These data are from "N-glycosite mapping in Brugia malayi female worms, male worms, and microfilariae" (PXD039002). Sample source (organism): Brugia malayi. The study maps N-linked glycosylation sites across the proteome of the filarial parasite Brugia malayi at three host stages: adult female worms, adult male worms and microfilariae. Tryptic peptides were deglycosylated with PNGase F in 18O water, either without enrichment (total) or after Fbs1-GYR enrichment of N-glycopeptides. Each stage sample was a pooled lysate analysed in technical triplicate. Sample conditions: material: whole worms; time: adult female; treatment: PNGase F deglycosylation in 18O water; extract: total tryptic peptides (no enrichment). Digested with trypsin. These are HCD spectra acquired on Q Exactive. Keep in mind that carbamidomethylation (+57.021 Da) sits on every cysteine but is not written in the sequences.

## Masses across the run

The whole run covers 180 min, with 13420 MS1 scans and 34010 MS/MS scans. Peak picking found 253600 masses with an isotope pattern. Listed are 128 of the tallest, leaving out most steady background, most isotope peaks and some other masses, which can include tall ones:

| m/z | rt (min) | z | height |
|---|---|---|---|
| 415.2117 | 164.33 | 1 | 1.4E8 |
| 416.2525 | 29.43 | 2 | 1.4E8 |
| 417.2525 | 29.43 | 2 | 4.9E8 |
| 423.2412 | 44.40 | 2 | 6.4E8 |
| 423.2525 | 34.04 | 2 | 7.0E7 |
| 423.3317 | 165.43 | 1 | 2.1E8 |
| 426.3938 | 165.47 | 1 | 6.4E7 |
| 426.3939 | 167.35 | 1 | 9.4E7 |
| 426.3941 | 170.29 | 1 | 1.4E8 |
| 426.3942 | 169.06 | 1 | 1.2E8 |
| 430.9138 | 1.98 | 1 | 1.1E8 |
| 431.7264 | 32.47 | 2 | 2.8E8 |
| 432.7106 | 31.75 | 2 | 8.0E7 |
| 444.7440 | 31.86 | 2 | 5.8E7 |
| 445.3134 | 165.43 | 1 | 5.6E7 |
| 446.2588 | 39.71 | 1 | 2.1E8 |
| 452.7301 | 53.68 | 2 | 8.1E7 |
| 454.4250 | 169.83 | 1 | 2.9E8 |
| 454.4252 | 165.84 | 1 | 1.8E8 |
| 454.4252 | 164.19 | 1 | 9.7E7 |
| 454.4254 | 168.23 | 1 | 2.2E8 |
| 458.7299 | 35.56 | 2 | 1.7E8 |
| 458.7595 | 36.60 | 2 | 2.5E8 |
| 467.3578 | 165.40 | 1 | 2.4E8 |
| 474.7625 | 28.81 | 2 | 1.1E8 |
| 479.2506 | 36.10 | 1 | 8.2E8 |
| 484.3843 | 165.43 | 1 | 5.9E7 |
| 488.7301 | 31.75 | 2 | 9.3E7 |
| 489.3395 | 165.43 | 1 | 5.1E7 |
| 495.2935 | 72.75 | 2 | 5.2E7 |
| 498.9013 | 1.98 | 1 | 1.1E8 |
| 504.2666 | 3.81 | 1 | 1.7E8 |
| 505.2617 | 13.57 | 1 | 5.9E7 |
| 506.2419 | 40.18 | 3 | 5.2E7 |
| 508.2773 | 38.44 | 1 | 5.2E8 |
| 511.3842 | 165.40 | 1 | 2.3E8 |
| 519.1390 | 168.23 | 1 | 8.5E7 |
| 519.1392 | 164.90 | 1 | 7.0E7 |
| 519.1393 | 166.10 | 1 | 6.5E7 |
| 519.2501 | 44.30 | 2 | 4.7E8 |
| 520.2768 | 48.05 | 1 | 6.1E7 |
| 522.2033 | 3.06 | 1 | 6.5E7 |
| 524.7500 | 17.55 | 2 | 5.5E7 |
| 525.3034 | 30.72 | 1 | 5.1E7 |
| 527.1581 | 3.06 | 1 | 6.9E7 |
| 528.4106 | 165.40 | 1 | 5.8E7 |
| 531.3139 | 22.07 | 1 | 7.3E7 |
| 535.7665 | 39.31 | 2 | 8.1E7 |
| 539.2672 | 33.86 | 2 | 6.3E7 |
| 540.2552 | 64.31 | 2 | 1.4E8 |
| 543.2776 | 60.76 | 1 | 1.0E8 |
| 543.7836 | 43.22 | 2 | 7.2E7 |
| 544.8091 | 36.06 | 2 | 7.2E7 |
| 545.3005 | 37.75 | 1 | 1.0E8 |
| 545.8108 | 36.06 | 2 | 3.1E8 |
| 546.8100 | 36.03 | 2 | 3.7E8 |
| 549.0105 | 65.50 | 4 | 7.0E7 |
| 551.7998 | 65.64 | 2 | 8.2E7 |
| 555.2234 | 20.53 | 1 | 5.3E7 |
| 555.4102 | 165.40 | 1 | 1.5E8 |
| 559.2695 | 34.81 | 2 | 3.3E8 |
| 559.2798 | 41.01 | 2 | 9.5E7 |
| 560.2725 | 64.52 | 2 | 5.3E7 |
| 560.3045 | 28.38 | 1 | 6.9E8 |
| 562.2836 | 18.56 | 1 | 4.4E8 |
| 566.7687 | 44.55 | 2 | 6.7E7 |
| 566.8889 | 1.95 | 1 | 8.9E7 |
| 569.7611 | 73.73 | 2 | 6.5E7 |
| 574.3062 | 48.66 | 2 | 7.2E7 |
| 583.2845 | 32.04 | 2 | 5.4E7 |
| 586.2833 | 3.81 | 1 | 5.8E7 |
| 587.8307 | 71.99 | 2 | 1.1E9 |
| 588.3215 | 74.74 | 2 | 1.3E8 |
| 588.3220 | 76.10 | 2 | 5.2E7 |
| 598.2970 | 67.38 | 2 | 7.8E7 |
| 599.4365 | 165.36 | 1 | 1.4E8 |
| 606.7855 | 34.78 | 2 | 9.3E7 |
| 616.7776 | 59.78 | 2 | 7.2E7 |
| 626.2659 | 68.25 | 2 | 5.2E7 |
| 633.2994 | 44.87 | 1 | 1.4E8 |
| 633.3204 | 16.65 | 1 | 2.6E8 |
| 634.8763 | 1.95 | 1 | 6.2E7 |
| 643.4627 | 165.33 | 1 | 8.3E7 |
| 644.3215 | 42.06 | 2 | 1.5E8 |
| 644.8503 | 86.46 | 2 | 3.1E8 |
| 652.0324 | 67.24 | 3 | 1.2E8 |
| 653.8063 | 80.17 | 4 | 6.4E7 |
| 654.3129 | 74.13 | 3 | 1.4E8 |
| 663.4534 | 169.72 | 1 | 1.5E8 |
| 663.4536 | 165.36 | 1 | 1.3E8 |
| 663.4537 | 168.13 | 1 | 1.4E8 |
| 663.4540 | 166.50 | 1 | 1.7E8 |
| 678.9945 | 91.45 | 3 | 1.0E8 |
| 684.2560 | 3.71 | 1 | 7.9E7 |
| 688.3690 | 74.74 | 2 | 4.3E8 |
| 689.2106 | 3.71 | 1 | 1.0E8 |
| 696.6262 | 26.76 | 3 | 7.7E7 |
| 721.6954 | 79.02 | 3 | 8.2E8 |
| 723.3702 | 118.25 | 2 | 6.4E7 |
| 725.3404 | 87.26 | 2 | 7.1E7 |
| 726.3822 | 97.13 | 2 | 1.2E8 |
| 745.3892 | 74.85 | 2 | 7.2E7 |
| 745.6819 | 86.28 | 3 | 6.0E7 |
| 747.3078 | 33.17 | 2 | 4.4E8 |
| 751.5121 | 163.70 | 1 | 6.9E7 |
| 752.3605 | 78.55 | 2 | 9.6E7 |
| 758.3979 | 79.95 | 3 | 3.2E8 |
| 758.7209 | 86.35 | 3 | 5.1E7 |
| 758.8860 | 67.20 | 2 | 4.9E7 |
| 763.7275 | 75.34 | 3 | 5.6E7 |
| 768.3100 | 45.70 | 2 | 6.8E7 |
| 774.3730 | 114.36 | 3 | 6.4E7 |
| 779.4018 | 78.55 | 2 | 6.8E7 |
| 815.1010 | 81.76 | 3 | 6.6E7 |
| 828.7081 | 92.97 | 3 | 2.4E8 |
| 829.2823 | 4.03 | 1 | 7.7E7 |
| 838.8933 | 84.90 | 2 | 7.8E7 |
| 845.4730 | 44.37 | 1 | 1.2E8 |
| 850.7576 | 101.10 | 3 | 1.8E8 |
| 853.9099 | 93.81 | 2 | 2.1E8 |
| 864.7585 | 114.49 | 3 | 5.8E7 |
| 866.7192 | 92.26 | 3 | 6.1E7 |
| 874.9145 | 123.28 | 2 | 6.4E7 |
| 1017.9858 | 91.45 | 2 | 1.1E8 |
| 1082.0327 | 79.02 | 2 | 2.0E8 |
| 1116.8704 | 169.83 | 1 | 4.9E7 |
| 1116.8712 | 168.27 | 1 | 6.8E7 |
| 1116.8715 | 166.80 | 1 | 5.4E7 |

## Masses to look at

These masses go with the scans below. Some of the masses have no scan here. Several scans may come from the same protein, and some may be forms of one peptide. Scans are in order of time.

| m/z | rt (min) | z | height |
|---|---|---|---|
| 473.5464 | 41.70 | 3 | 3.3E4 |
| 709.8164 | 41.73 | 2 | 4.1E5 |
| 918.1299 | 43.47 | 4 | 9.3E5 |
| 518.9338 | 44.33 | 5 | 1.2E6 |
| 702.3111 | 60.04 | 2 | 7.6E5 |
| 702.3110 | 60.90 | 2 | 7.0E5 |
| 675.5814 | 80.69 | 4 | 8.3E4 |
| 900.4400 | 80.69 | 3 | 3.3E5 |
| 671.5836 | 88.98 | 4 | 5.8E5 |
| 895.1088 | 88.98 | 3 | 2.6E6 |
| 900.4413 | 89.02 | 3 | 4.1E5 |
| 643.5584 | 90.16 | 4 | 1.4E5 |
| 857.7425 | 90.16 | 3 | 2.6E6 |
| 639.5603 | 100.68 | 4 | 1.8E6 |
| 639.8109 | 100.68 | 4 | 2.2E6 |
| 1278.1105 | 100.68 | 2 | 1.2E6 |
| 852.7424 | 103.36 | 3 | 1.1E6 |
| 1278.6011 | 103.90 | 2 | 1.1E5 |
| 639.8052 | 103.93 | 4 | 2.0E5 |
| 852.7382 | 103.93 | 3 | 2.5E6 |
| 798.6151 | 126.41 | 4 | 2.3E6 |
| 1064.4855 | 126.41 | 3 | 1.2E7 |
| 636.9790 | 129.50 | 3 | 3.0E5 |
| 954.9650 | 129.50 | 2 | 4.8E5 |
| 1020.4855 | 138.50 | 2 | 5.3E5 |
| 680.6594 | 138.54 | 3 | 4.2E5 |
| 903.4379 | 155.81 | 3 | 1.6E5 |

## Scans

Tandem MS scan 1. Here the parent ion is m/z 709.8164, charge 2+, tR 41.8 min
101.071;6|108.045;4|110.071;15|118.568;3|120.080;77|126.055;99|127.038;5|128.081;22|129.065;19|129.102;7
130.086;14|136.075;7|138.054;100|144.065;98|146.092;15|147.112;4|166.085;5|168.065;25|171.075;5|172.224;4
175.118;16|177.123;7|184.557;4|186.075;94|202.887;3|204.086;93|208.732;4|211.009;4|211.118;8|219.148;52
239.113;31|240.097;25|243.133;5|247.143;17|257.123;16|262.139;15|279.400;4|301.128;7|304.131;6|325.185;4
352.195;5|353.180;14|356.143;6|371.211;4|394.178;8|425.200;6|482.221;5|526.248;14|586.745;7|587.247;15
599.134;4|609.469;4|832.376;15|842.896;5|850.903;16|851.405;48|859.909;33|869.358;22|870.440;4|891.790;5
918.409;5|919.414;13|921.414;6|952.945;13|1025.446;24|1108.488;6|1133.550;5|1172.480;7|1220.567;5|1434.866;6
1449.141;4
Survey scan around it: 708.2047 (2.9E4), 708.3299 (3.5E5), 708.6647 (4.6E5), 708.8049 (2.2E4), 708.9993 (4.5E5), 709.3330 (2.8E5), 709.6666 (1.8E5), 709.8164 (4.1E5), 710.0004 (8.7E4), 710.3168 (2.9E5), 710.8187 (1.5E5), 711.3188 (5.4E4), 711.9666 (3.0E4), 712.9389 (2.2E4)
Peak annotations: F immonium at 120.080; a2 at 219.148; y9 at 1025.446; y7 at 869.358; b2 at 247.143; y2 at 262.139; y1-NH3 at 130.086; y4 at 526.248; b3 at 394.178; y1-H2O at 129.102; y10²⁺ at 586.745; Y immonium at 136.075; y10 at 1172.480; y10-CH4SO at 1108.488; int. VM[+15.9949]G at 304.131; y3 at 425.200; y1 at 147.112
Rank 1: FVM[+15.9949]GVNNDTYDK, very strong, 99%
From: a variant or close relative of Glyceraldehyde-3-phosphate dehydrogenase (G3PD, P48812)

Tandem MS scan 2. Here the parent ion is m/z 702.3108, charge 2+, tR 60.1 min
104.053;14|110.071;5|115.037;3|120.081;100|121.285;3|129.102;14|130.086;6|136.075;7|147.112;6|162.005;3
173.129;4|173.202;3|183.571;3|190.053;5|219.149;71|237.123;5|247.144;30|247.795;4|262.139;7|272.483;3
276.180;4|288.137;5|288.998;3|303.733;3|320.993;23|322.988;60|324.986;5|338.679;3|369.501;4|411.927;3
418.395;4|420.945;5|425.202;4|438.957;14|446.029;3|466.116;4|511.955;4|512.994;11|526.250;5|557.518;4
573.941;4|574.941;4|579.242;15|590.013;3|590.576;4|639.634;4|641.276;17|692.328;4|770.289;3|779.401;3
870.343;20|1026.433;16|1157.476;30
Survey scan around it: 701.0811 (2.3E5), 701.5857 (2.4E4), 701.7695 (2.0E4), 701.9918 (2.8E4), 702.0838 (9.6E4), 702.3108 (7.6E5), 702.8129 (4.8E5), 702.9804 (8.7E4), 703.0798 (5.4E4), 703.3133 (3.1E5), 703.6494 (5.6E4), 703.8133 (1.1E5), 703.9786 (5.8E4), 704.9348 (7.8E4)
Against scan 1, this peptide measures about 15.01 Da lighter. Shared peaks include scan 1's b2, y1, y2, y3 and y4. Shifted by that mass, divided by the ion's charge: that scan's y10 to 1157.476, y10²⁺ to 579.242.
Peak annotations: F immonium at 120.081; a2 at 219.149; y10 at 1157.476; b2 at 247.144; y7 at 870.343; y5 at 641.276; y9 at 1026.433; y10²⁺ at 579.242; M immonium at 104.053; y1-H2O at 129.102; Y immonium at 136.075; y2 at 262.139; y1 at 147.112; y1-NH3 at 130.086; int. VMG at 288.137; y4 at 526.250; y3 at 425.202
Rank 1: FVMGVNN[+0.9840]DTYDK, moderate, 75% or FVMGVN[+0.9840]NDTYDK, very weak, 20%
The fragments leave the site open.
From: a variant or close relative of Glyceraldehyde-3-phosphate dehydrogenase (G3PD, P48812)

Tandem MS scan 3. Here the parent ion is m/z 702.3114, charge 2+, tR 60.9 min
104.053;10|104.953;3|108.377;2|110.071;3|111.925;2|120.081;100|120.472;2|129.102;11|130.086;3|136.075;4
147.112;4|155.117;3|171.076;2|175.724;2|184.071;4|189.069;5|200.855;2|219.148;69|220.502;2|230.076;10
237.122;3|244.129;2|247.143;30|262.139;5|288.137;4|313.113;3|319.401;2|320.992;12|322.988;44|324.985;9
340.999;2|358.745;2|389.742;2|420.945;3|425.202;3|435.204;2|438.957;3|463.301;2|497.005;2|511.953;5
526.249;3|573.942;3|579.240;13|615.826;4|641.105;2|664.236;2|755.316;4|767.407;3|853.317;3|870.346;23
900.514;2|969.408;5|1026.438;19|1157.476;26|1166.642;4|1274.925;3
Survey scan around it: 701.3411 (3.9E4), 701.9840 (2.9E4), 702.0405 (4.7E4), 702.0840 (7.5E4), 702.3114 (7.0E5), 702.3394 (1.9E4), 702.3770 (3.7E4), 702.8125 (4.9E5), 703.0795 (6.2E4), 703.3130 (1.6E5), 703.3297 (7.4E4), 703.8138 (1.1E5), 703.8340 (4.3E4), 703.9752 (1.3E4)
Relative to scan 1, this peptide measures about 15.01 Da lighter. Recurring here: that scan's b2, y1, y2, y3 and y4. Moved by the same mass, divided by the ion's charge: that scan's y10 to 1157.476, y10²⁺ to 579.240.
Peak annotations: F immonium at 120.081; a2 at 219.148; b2 at 247.143; y10 at 1157.476; y7 at 870.346; y9 at 1026.438; y10²⁺ at 579.240; y1-H2O at 129.102; M immonium at 104.053; int. N[+0.9840]N at 230.076; int. MG at 189.069; y2 at 262.139; y8 at 969.408; Y immonium at 136.075; y1 at 147.112; y6 at 755.316; int. VMG at 288.137; y7-NH3 at 853.317; y1-NH3 at 130.086; y4 at 526.249; y3 at 425.202; b4 at 435.204; y2-H2O at 244.129
Rank 1: FVMGVN[+0.9840]NDTYDK, strong, 95%
From: a variant or close relative of Glyceraldehyde-3-phosphate dehydrogenase (G3PD, P48812)

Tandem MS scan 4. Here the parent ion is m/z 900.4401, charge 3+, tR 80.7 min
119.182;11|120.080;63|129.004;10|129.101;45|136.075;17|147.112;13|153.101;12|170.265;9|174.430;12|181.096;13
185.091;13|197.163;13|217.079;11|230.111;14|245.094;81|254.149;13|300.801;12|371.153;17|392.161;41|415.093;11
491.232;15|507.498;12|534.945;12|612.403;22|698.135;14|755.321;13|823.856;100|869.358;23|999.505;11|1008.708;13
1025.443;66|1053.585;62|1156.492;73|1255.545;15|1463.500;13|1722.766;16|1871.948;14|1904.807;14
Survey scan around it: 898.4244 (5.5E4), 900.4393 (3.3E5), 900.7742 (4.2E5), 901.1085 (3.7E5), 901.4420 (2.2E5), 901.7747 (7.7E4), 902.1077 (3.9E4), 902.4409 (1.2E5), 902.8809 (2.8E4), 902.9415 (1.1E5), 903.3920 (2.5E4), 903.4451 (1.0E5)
Compared with scan 1, the neutral mass is about 1280.68 Da heavier. The peaks in common include scan 1's y1, y7 and y9.
Peak annotations: y14²⁺ at 823.856; int. PM[+15.9949] at 245.094; y10 at 1156.492; y9 at 1025.443; F immonium at 120.080; b11 at 1053.585; y1-H2O at 129.101; int. PM[+15.9949]F at 392.161; y7 at 869.358; b6 at 612.403; int. PSAD at 371.153; Y immonium at 136.075; int. PM[+15.9949]FV at 491.232; y11 at 1255.545; y6 at 755.321; int. PS at 185.091; y1 at 147.112; int. DT at 217.079
Rank 1: KVIISAPSADAPM[+15.9949]FVMGVNNDTYDK, strong, 90%
From: a variant or close relative of Glyceraldehyde-3-phosphate dehydrogenase (G3PD, P48812)

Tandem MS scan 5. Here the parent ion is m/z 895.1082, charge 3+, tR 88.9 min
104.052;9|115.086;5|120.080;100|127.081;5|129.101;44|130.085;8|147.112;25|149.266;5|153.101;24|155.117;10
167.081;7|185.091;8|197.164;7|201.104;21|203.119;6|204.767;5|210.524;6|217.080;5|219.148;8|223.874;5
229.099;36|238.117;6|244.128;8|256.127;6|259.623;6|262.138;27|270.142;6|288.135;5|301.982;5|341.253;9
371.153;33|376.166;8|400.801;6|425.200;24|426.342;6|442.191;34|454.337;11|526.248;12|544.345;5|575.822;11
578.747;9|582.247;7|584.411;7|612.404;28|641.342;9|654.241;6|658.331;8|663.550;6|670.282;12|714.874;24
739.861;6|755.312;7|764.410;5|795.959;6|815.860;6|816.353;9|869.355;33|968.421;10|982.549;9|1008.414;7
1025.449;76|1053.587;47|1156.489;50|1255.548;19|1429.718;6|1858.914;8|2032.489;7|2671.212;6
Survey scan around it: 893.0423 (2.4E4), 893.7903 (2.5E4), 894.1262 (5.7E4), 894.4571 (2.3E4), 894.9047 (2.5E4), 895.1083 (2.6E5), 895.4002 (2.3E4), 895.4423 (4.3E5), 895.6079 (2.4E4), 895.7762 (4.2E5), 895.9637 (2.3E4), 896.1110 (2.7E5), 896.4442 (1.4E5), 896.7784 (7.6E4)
Relative to scan 4, the neutral mass is about 16.00 Da lighter. The peaks in common include scan 4's b6, b11, y1, y6, y7, y9, y10 and y11. Moved by the same mass, divided by the ion's charge: that scan's y14²⁺ to 815.860.
Peak annotations: F immonium at 120.080; y9 at 1025.449; y10 at 1156.489; b11 at 1053.587; y1-H2O at 129.101; int. PM at 229.099; int. PSADA at 442.191; y7 at 869.355; int. PSAD at 371.153; b6 at 612.404; y2 at 262.138; y1 at 147.112; y3 at 425.200; b14²⁺ at 714.874; int. PM-CO at 201.104; y11 at 1255.548; y4 at 526.248; b12²⁺ at 575.822; b4 at 454.337; y8 at 968.421; M immonium at 104.052; b10 at 982.549; y10²⁺ at 578.747; b13²⁺ at 641.342; b3 at 341.253; int. PS at 185.091; int. PMF at 376.166; y2-H2O at 244.128; y1-NH3 at 130.085; a6 at 584.411; int. PS-H2O at 167.081; y6 at 755.312; y9-NH3 at 1008.414; y14²⁺ at 815.860; a4 at 426.342; int. SAP at 256.127; int. SAP-H2O at 238.117; b15²⁺ at 764.410; int. VMG at 288.135; int. DT at 217.080
Rank 1: KVIISAPSADAPMFVMGVNNDTYDK, very strong, 99%
From: a variant or close relative of Glyceraldehyde-3-phosphate dehydrogenase (G3PD, P48812)

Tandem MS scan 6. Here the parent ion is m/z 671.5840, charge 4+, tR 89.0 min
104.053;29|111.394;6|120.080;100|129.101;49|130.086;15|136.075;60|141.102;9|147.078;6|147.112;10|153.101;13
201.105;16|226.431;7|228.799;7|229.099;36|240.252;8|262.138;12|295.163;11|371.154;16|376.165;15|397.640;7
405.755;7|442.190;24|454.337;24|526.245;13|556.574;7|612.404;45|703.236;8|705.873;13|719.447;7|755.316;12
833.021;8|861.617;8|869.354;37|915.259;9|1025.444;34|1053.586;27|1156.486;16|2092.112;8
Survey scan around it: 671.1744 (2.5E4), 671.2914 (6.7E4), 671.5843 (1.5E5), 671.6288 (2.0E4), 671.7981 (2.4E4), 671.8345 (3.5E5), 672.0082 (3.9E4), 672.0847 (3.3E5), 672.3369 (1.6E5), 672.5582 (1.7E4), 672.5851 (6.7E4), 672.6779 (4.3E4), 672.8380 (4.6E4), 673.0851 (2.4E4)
Same neutral mass as scan 5, in a different charge state and at about the same time. Recurring here: scan 5's b11, y1, y2, y4, y6, y7, y9 and y10.
Peak annotations: F immonium at 120.080; Y immonium at 136.075; y1-H2O at 129.101; b6 at 612.404; y7 at 869.354; int. PM at 229.099; y9 at 1025.444; M immonium at 104.053; b11 at 1053.586; b4 at 454.337; int. PSADA at 442.190; int. PSAD at 371.154; int. PM-CO at 201.105; y10 at 1156.486; y1-NH3 at 130.086; int. PMF at 376.165; b14-H2O²⁺ at 705.873; y4 at 526.245; y2 at 262.138; y6 at 755.316; y1 at 147.112
Rank 1: KVIISAPSADAPMFVMGVNNDTYDK, strong, 90%
From: a variant or close relative of Glyceraldehyde-3-phosphate dehydrogenase (G3PD, P48812)

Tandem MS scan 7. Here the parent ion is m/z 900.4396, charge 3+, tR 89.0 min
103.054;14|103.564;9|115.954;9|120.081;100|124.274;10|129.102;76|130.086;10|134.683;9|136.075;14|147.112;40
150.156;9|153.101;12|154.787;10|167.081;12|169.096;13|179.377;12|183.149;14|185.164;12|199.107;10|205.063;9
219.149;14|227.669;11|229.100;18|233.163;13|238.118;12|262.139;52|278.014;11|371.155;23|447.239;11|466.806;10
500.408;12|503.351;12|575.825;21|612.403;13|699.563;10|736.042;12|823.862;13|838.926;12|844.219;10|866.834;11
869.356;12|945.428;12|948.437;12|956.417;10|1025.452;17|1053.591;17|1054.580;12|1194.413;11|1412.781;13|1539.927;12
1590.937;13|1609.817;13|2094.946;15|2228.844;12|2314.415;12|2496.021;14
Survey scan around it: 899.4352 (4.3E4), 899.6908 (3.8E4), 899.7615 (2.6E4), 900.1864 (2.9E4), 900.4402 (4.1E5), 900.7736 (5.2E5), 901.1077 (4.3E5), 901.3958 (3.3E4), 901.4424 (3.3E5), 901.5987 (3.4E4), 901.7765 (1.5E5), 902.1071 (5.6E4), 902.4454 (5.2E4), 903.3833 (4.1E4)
Same precursor as scan 4, but 8 min later. A modification may sit on another residue here, which would move the fragments between the two sites. The peaks in common include scan 4's b6, b11, y1, y7, y9 and y14²⁺.
Peak annotations: F immonium at 120.081; y1-H2O at 129.102; y2 at 262.139; y1 at 147.112; int. PSAD at 371.155; b12²⁺ at 575.825; y9 at 1025.452; b11 at 1053.591; y20-CH4SO at 2094.946; Y immonium at 136.075; b6 at 612.403; y14²⁺ at 823.862; y7 at 869.356; b4²⁺ at 227.669; y1-NH3 at 130.086
Rank 1: KVIISAPSADAPMFVM[+15.9949]GVNNDTYDK, weak, 55% or KVIISAPSADAPM[+15.9949]FVMGVNNDTYDK, very weak, 35%
The fragments leave the site open.
From: a variant or close relative of Glyceraldehyde-3-phosphate dehydrogenase (G3PD, P48812)

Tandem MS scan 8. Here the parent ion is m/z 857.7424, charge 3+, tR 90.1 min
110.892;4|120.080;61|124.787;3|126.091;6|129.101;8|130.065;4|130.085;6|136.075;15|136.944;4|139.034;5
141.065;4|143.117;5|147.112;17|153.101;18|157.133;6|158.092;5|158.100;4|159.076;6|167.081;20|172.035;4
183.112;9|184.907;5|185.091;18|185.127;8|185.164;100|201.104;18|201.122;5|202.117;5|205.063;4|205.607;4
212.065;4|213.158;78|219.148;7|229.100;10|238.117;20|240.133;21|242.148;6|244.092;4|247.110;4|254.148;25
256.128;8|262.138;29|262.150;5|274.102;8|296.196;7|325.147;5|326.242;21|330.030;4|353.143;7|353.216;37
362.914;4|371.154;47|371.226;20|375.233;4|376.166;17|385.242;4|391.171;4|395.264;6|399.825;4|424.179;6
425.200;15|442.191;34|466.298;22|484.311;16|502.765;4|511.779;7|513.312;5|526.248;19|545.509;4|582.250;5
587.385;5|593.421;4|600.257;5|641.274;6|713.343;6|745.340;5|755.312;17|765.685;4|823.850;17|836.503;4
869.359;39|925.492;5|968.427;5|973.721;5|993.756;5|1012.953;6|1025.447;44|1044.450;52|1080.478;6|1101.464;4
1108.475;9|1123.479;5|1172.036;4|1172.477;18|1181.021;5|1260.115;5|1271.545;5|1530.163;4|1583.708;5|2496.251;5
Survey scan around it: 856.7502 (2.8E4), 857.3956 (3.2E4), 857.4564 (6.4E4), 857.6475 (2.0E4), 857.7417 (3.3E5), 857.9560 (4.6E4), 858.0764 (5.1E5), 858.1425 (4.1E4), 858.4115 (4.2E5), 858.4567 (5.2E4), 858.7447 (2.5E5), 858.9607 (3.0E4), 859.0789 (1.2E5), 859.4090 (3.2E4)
Compared with scan 4, this peptide measures about 128.09 Da lighter. The peaks in common include that scan's y1, y6, y7, y9 and y14²⁺. Shifted by that mass: scan 4's b6 to 484.311 (b5 here), b11 to 925.492 (b10 here).
Peak annotations: a2 at 185.164; b2 at 213.158; F immonium at 120.080; y19²⁺ at 1044.450; int. PSAD at 371.154; y9 at 1025.447; y7 at 869.359; int. PSADA at 442.191; y2 at 262.138; b5-H2O at 466.298; b3 at 326.242; int. SAP-H2O at 238.117; int. PS-H2O at 167.081; y4 at 526.248; int. PM-CO at 201.104; int. PS at 185.091; y10 at 1172.477; y14²⁺ at 823.850; int. PMF at 376.166; y1 at 147.112; y6 at 755.312; b5 at 484.311; Y immonium at 136.075; y3 at 425.200; int. PM at 229.100; int. IS-H2O at 183.112; int. SAD at 274.102; int. SAP at 256.128; y1-H2O at 129.101; y1-NH3 at 130.085; b4-H2O at 395.264; y5 at 641.274; int. SA at 159.076; y21²⁺ at 1123.479; y8 at 968.427; y11 at 1271.545; b10 at 925.492; int. IS at 201.122; int. SA-H2O at 141.065; int. M[+15.9949]G at 205.063; int. VM[+15.9949] at 247.110; int. IISA at 385.242
Rank 1: VIISAPSADAPMFVM[+15.9949]GVNNDTYDK, very strong, 99%
From: a variant or close relative of Glyceraldehyde-3-phosphate dehydrogenase (G3PD, P48812)

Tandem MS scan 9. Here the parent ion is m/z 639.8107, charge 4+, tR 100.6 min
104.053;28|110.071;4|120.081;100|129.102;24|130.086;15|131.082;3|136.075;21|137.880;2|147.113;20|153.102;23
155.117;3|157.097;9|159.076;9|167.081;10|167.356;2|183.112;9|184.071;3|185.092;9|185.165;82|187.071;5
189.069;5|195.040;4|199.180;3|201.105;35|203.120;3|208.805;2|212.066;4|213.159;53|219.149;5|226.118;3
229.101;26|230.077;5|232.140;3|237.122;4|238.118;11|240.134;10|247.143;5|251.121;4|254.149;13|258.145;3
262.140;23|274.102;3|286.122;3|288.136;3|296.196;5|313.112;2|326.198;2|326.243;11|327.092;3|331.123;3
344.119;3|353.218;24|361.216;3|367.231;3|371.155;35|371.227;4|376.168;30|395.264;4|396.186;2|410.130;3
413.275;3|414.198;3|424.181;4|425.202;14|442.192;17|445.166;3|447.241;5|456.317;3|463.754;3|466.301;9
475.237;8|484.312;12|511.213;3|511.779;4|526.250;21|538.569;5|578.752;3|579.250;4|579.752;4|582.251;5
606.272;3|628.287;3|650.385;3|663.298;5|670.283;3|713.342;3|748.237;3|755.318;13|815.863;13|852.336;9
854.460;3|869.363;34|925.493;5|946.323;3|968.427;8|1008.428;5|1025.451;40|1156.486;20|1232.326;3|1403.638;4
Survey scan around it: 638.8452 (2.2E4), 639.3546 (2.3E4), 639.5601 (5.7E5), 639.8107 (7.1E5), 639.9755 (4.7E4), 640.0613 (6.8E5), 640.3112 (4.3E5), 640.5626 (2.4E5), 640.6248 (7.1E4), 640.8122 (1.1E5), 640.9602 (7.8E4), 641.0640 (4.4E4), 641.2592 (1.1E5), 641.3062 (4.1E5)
Peak annotations: F immonium at 120.081; a2 at 185.165; b2 at 213.159; y9 at 1025.451; int. PM-CO at 201.105; int. PSAD at 371.155; y7 at 869.363; int. PMF at 376.168; M immonium at 104.053; int. PM at 229.101; y1-H2O at 129.102; y2 at 262.140; Y immonium at 136.075; y4 at 526.250; y10 at 1156.486; y1 at 147.113; int. PSADA at 442.192; y1-NH3 at 130.086; y3 at 425.202; y14²⁺ at 815.863; y6 at 755.318; b5 at 484.312; b3 at 326.243; int. PS-H2O at 167.081; y7-NH3 at 852.336; int. GV at 157.097; int. PS at 185.092; b5-H2O at 466.301; int. SA at 159.076; y8 at 968.427; int. PMFV at 475.237; b10 at 925.493; int. AD at 187.071; y9-NH3 at 1008.428; int. PMFVMG at 663.298; int. MG at 189.069; int. FV at 247.143; int. ND at 230.077; int. FV-CO at 219.149; b4-H2O at 395.264; y10²⁺ M+2 at 579.752; y10²⁺ M+1 at 579.250; b7-H2O at 650.385; y10²⁺ at 578.752; b4 at 413.275; y11²⁺ at 628.287; b9 at 854.460; int. NND at 344.119; a5 at 456.317; int. SAD at 274.102; int. PMFVM at 606.272; int. VMG at 288.136; int. NNDT at 445.166; int. SA-CO at 131.082; int. NDT at 331.123; int. NDT-H2O at 313.112
Rank 1: VIISAPSADAPMFVMGVNNDTYDK selected as M+1, very strong, 99%
From: a variant or close relative of Glyceraldehyde-3-phosphate dehydrogenase (G3PD, P48812)

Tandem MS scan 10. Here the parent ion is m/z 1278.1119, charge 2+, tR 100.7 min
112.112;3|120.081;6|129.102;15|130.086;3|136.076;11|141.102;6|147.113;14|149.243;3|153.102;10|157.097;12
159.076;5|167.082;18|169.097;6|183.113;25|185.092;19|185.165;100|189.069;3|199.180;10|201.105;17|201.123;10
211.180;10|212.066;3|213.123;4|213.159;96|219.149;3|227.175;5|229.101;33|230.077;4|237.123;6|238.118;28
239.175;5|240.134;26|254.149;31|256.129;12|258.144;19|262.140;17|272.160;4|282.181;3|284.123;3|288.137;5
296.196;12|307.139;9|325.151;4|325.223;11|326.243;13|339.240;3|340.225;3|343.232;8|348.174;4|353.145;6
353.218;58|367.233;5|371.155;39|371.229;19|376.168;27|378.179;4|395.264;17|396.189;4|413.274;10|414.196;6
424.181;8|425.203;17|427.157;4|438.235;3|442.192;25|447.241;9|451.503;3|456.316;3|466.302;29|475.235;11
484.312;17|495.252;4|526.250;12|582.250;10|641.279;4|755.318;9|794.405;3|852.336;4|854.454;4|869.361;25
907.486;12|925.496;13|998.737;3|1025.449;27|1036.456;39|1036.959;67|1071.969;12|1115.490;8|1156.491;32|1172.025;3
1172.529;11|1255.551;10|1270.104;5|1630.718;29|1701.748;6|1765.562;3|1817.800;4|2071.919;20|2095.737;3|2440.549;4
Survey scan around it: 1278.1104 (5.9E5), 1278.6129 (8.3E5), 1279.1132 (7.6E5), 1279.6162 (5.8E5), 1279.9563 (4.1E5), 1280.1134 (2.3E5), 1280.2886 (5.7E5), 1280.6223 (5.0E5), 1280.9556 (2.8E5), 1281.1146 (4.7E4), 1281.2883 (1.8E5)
Against scan 8, this peptide measures about 16.00 Da lighter. Shared peaks include scan 8's y1, y2, y3, y4, y5, y6, y7 and y9. Shifted by that mass, divided by the ion's charge: scan 8's y10 to 1156.491, y11 to 1255.551, y19²⁺ to 1036.456, y21²⁺ to 1115.490.
Peak annotations: a2 at 185.165; b2 at 213.159; y19²⁺ M+1 at 1036.959; int. PSAD at 371.155; y19²⁺ at 1036.456; int. PM at 229.101; y10 at 1156.491; int. ISA-H2O at 254.149; y14 at 1630.718; b5-H2O at 466.302; int. SAP-H2O at 238.118; int. PMF at 376.168; y9 at 1025.449; y7 at 869.361; int. IS-H2O at 183.113; int. PSADA at 442.192; y19 at 2071.919; int. PS at 185.092; int. PS-H2O at 167.082; y3 at 425.203; y2 at 262.140; b4-H2O at 395.264; b5 at 484.312; int. PM-CO at 201.105; y1-H2O at 129.102; y1 at 147.113; b3 at 326.243; b10 at 925.496; y20²⁺ at 1071.969; int. SAP at 256.129; b10-H2O at 907.486; y4 at 526.250; int. GV at 157.097; Y immonium at 136.076; int. PMFV at 475.235; y11 at 1255.551; int. IS at 201.123; b4 at 413.274; int. II-CO at 199.180; y6 at 755.318; y21²⁺ at 1115.490; F immonium at 120.081; int. AP-CO at 141.102; int. AP at 169.097; y15 at 1701.748; int. VMG at 288.137; int. SA at 159.076; int. II at 227.175; y5 at 641.279; b9 at 854.454; int. ISA at 272.160; y7-NH3 at 852.336; int. ND at 230.077; int. MG at 189.069; int. DAP at 284.123; y22²⁺ at 1172.025; y1-NH3 at 130.086; a5 at 456.316
Rank 1: VIISAPSADAPMFVMGVNNDTYDK, very strong, 99%
From: a variant or close relative of Glyceraldehyde-3-phosphate dehydrogenase (G3PD, P48812)

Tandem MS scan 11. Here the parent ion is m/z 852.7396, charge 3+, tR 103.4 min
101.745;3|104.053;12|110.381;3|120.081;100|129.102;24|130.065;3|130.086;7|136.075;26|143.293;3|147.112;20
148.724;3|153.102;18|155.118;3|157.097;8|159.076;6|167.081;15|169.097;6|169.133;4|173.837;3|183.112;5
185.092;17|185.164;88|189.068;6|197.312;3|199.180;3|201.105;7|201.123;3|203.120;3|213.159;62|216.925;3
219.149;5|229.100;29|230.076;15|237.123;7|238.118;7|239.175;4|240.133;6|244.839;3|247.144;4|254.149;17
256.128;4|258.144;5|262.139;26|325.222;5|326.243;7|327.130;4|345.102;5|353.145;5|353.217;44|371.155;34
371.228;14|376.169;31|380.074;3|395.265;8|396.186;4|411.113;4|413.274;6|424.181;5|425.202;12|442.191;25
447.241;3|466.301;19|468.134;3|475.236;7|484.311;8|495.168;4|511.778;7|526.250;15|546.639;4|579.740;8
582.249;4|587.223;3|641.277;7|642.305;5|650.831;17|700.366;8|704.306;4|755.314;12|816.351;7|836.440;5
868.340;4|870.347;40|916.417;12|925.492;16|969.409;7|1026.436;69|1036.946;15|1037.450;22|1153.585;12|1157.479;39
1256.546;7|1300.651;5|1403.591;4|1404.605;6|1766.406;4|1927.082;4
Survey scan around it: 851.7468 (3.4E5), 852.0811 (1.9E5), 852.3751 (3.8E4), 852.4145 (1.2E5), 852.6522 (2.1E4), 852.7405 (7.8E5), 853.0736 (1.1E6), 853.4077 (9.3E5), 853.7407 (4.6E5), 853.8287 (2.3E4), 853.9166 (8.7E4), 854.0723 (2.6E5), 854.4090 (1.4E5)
Against scan 10, the neutral mass is about 0.99 Da heavier. The peaks in common include scan 10's b5, b10, y1, y2, y3, y4, y5 and y6. Shifted by that mass, divided by the ion's charge: scan 10's y7 to 870.347, y9 to 1026.436, y10 to 1157.479, y11 to 1256.546, y19²⁺ to 1036.946.
Peak annotations: F immonium at 120.081; a2 at 185.164; y9 at 1026.436; b2 at 213.159; y7 at 870.347; y10 at 1157.479; int. PSAD at 371.155; int. PMF at 376.169; int. PM at 229.100; Y immonium at 136.075; y2 at 262.139; int. PSADA at 442.191; y1-H2O at 129.102; y19²⁺ M+1 at 1037.450; y1 at 147.112; b5-H2O at 466.301; int. PS at 185.092; b10 at 925.492; y19²⁺ at 1036.946; int. N[+0.9840]N at 230.076; y4 at 526.250; int. PS-H2O at 167.081; y3 at 425.202; M immonium at 104.053; b12 at 1153.585; y6 at 755.314; b4-H2O at 395.265; int. GV at 157.097; b5 at 484.311; int. SAP-H2O at 238.118; y14²⁺ at 816.351; y5 at 641.277; y8 at 969.409; y11 at 1256.546; int. PMFV at 475.236; b3 at 326.243; y1-NH3 at 130.086; int. PM-CO at 201.105; int. AP at 169.097; b4 at 413.274; int. MG at 189.068; y12 M+1 at 1404.605; int. SA at 159.076; int. IS-H2O at 183.112; int. N[+0.9840]ND at 345.102; b13 at 1300.651; int. FV-CO at 219.149; b9-H2O at 836.440; y12 at 1403.591; int. FV at 247.144; int. SAP at 256.128; int. DTYD at 495.168; int. IS at 201.123
Rank 1: VIISAPSADAPMFVMGVN[+0.9840]NDTYDK, very strong, 98%
From: a variant or close relative of Glyceraldehyde-3-phosphate dehydrogenase (G3PD, P48812)

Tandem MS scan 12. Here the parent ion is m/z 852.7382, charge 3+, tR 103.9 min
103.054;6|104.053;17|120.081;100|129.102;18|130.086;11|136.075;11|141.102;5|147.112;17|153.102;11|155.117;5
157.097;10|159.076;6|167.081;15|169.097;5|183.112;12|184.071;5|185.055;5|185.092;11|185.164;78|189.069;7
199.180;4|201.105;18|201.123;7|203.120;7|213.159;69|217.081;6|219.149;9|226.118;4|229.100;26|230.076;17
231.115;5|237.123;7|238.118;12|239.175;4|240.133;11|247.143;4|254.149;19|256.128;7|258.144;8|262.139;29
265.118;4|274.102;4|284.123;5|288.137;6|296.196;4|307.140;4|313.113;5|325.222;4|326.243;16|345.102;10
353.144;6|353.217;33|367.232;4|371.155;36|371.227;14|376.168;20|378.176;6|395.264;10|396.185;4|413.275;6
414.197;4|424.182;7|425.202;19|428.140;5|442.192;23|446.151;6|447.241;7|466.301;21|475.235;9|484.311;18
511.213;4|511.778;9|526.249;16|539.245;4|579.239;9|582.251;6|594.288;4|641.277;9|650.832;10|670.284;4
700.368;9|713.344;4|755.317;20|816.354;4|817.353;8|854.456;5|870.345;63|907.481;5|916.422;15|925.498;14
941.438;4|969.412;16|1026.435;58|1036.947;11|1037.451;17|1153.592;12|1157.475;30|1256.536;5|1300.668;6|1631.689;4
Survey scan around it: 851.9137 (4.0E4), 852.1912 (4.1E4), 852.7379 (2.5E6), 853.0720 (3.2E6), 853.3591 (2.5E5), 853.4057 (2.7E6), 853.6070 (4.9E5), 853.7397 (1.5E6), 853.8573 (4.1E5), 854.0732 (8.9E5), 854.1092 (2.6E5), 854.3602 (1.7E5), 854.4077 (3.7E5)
Same precursor as scan 11. The peaks in common include that scan's y6, y7, y8, y9, y10, y11, y14²⁺ and y19²⁺.
Peak annotations: F immonium at 120.081; a2 at 185.164; b2 at 213.159; y7 at 870.345; y9 at 1026.435; int. PSAD at 371.155; y10 at 1157.475; y2 at 262.139; int. PM at 229.100; int. PSADA at 442.192; b5-H2O at 466.301; y6 at 755.317; int. PMF at 376.168; y3 at 425.202; b5 at 484.311; int. PM-CO at 201.105; y1-H2O at 129.102; y1 at 147.112; int. N[+0.9840]N at 230.076; M immonium at 104.053; y19²⁺ M+1 at 1037.451; y8 at 969.412; y4 at 526.249; b3 at 326.243; int. PS-H2O at 167.081; b10 at 925.498; int. IS-H2O at 183.112; int. SAP-H2O at 238.118; b12 at 1153.592; y19²⁺ at 1036.947; y1-NH3 at 130.086; int. PS at 185.092; Y immonium at 136.075; int. N[+0.9840]ND at 345.102; int. GV at 157.097; b4-H2O at 395.264; int. FV-CO at 219.149; y5 at 641.277; int. PMFV at 475.235; y10²⁺ at 579.239; int. TY-CO at 237.123; int. SAP at 256.128; int. MG at 189.069; int. IS at 201.123; int. VM-CO at 203.120; int. VMG at 288.137; b4 at 413.275; b13 at 1300.668; int. DT at 217.081; int. N[+0.9840]NDT at 446.151; int. SA at 159.076; b10-H2O at 907.481; int. VM at 231.115; int. AP at 169.097; int. AP-CO at 141.102; y11 at 1256.536; int. DAP at 284.123; b9 at 854.456; int. SAD at 274.102; y14 at 1631.689; int. PSADAP at 539.245; int. FV at 247.143; int. TY at 265.118; y14²⁺ at 816.354
Rank 1: VIISAPSADAPMFVMGVN[+0.9840]NDTYDK, very strong, 98%
From: a variant or close relative of Glyceraldehyde-3-phosphate dehydrogenase (G3PD, P48812)

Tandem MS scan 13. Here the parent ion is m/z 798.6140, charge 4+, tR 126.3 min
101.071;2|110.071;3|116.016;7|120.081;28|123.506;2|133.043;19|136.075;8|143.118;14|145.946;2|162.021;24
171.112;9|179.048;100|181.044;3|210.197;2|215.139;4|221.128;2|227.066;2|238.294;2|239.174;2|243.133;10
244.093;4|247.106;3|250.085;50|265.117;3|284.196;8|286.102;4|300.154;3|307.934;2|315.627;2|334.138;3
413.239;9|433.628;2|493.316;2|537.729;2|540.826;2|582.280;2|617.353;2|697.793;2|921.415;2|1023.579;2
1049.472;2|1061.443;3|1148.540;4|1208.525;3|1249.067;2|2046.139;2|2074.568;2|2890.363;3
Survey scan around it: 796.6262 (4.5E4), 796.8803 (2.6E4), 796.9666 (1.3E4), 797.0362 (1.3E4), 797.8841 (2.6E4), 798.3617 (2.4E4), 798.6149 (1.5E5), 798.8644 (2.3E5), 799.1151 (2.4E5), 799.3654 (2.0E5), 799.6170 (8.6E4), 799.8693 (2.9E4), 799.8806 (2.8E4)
Peak annotations: y1 at 179.048; y2 at 250.085; F immonium at 120.081; C(cam) immonium at 133.043; a2 at 143.118; int. LE at 243.133; b2 at 171.112; b4 at 413.239; b3 at 284.196; Y immonium at 136.075; b10 at 1148.540; int. DQ at 244.093; int. LE-CO at 215.139; H immonium at 110.071; int. YT at 265.117; int. YT-H2O at 247.106; int. DAL at 300.154; int. FDA at 334.138; Q immonium at 101.071; b8 at 921.415; b9 at 1049.472
Rank 1: GILEYTEDQVVSTDFTGDTHSSIFDALAC, strong, 90%
From: a variant or close relative of Glyceraldehyde-3-phosphate dehydrogenase (G3PD, P48812)

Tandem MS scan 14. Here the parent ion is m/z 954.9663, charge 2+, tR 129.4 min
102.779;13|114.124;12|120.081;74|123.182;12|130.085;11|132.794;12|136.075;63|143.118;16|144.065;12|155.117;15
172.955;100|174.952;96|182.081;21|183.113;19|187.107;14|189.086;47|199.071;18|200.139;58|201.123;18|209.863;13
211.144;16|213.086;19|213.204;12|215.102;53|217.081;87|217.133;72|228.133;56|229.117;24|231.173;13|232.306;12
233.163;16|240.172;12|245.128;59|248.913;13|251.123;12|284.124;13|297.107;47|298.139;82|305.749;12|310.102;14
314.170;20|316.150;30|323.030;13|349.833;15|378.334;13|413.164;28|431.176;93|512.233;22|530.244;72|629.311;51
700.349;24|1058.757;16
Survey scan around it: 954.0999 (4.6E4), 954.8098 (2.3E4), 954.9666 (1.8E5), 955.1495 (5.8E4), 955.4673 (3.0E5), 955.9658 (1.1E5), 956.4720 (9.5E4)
Peak annotations: b4 at 431.176; b2 at 217.081; b3-H2O at 298.139; F immonium at 120.081; b5 at 530.244; int. PF-CO at 217.133; Y immonium at 136.075; int. PF at 245.128; int. IN-CO at 200.139; int. IN at 228.133; int. VD at 215.102; b6 at 629.311; y2 at 297.107; a2 at 189.086; b3 at 316.150; b4-H2O at 413.164; b7 at 700.349; int. ID at 229.117; b5-H2O at 512.233; y1 at 182.081; int. VDV at 314.170; int. TV-H2O at 183.113; int. DP at 213.086; b2-H2O at 199.071; int. TV at 201.123; int. VD-CO at 187.107
Rank 1: DTVDVVAVNDPFINIDY, very strong, 99%
From: Glyceraldehyde-3-phosphate dehydrogenase (G3PD, P48812)

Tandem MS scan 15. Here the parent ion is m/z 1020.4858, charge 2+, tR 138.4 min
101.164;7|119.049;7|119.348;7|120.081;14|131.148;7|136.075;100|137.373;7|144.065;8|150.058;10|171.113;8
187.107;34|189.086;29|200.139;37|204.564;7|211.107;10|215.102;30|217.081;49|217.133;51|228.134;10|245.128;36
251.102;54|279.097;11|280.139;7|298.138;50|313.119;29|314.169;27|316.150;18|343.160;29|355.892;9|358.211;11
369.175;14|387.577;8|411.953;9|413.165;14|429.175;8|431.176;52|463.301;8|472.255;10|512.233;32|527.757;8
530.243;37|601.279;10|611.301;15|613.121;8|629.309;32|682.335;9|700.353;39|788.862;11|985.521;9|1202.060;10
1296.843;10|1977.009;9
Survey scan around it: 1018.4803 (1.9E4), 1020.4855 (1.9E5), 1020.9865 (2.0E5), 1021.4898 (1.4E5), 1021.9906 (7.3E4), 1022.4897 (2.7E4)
Against scan 14, the neutral mass is about 131.04 Da heavier. Shared peaks include that scan's b2, b3, b4, b5, b6 and b7. Moved by the same mass: that scan's y1 to 313.119 (y2 here).
Peak annotations: Y immonium at 136.075; int. DY-CO at 251.102; b4 at 431.176; int. PF-CO at 217.133; b3-H2O at 298.138; b2 at 217.081; b7 at 700.353; int. IN-CO at 200.139; b5 at 530.243; int. PF at 245.128; int. VD-CO at 187.107; b5-H2O at 512.233; b6 at 629.309; int. VD at 215.102; a2 at 189.086; y2 at 313.119; int. NID at 343.160; int. VDV at 314.169; b3 at 316.150; b6-H2O at 611.301; F immonium at 120.081; b4-H2O at 413.165; int. DY at 279.097; int. PFI at 358.211; int. PFIN at 472.255; int. IN at 228.134; y1 at 150.058; b7-H2O at 682.335; int. VA at 171.113
Rank 1: DTVDVVAVNDPFINIDYM, strong, 90%
From: Glyceraldehyde-3-phosphate dehydrogenase (G3PD, P48812)

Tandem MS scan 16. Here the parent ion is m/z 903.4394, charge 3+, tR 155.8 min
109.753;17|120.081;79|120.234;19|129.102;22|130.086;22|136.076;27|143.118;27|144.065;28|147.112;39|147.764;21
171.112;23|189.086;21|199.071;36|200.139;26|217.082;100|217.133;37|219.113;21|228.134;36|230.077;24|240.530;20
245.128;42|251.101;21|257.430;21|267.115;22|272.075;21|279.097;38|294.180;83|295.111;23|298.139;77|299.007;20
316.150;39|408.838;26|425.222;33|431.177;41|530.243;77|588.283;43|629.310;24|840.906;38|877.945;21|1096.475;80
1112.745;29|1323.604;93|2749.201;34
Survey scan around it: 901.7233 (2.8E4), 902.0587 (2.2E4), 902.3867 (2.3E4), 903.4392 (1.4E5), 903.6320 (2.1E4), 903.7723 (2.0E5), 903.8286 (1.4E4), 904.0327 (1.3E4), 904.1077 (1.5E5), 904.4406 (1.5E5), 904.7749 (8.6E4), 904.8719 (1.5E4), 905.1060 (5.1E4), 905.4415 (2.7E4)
Relative to scan 15, the neutral mass is about 668.34 Da heavier. Recurring here: scan 15's b2, b3, b4, b5 and b6.
Peak annotations: b2 at 217.082; y10 at 1323.604; y2 at 294.180; y8 at 1096.475; F immonium at 120.081; b5 at 530.243; b3-H2O at 298.139; y4 at 588.283; int. PF at 245.128; b4 at 431.177; y1 at 147.112; b3 at 316.150; int. DY at 279.097; y13²⁺ at 840.906; int. PF-CO at 217.133; int. IN at 228.134; b2-H2O at 199.071; y3 at 425.222; Y immonium at 136.076; int. VA-CO at 143.118; int. IN-CO at 200.139; b6 at 629.310; int. ND at 230.077; int. YM at 295.111; int. VA at 171.112; y1-NH3 at 130.086; y1-H2O at 129.102; int. YM-CO at 267.115; a2 at 189.086; int. DY-CO at 251.101
Rank 1: DTVDVVAVNDPFINIDYMVYMFK, very strong, 99%
From: Glyceraldehyde-3-phosphate dehydrogenase (G3PD, P48812)

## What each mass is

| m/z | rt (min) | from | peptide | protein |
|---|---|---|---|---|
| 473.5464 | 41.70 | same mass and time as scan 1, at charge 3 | FVM[+15.9949]GVNNDTYDK | a variant or close relative of G3PD |
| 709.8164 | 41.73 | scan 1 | FVM[+15.9949]GVNNDTYDK | a variant or close relative of G3PD |
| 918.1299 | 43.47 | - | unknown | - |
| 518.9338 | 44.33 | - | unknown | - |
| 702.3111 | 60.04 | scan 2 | FVMGVNN[+0.9840]DTYDK (site uncertain) | a variant or close relative of G3PD |
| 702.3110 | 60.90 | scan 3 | FVMGVN[+0.9840]NDTYDK | a variant or close relative of G3PD |
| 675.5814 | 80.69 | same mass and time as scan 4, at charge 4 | KVIISAPSADAPM[+15.9949]FVMGVNNDTYDK | a variant or close relative of G3PD |
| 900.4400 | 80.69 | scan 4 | KVIISAPSADAPM[+15.9949]FVMGVNNDTYDK | a variant or close relative of G3PD |
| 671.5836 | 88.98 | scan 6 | KVIISAPSADAPMFVMGVNNDTYDK | a variant or close relative of G3PD |
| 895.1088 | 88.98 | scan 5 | KVIISAPSADAPMFVMGVNNDTYDK | a variant or close relative of G3PD |
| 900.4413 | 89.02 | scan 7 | KVIISAPSADAPMFVM[+15.9949]GVNNDTYDK (site uncertain) | a variant or close relative of G3PD |
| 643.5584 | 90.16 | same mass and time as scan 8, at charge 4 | VIISAPSADAPMFVM[+15.9949]GVNNDTYDK | a variant or close relative of G3PD |
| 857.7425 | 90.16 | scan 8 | VIISAPSADAPMFVM[+15.9949]GVNNDTYDK | a variant or close relative of G3PD |
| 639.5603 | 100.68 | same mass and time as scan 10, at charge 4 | VIISAPSADAPMFVMGVNNDTYDK | a variant or close relative of G3PD |
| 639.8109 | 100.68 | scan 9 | VIISAPSADAPMFVMGVNNDTYDK selected as M+1 | a variant or close relative of G3PD |
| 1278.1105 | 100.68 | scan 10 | VIISAPSADAPMFVMGVNNDTYDK | a variant or close relative of G3PD |
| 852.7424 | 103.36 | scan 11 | VIISAPSADAPMFVMGVN[+0.9840]NDTYDK | a variant or close relative of G3PD |
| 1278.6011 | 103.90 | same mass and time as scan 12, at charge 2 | VIISAPSADAPMFVMGVN[+0.9840]NDTYDK | a variant or close relative of G3PD |
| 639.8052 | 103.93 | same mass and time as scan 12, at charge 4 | VIISAPSADAPMFVMGVN[+0.9840]NDTYDK | a variant or close relative of G3PD |
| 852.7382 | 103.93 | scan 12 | VIISAPSADAPMFVMGVN[+0.9840]NDTYDK | a variant or close relative of G3PD |
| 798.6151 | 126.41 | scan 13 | GILEYTEDQVVSTDFTGDTHSSIFDALAC | a variant or close relative of G3PD |
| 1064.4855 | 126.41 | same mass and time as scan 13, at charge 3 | GILEYTEDQVVSTDFTGDTHSSIFDALAC | a variant or close relative of G3PD |
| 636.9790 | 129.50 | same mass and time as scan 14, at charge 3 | DTVDVVAVNDPFINIDY | G3PD |
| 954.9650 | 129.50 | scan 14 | DTVDVVAVNDPFINIDY | G3PD |
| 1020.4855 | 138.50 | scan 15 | DTVDVVAVNDPFINIDYM | G3PD |
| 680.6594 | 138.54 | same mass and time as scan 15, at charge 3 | DTVDVVAVNDPFINIDYM | G3PD |
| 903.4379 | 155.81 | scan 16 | DTVDVVAVNDPFINIDYMVYMFK | G3PD |

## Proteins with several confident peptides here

- Scans 1, 2, 3, 4, 5, 6, 7, 8, 9, 10, 11, 12, 13, 14, 15 and 16: 7 peptides of Glyceraldehyde-3-phosphate dehydrogenase (G3PD, P48812) or of its close relatives.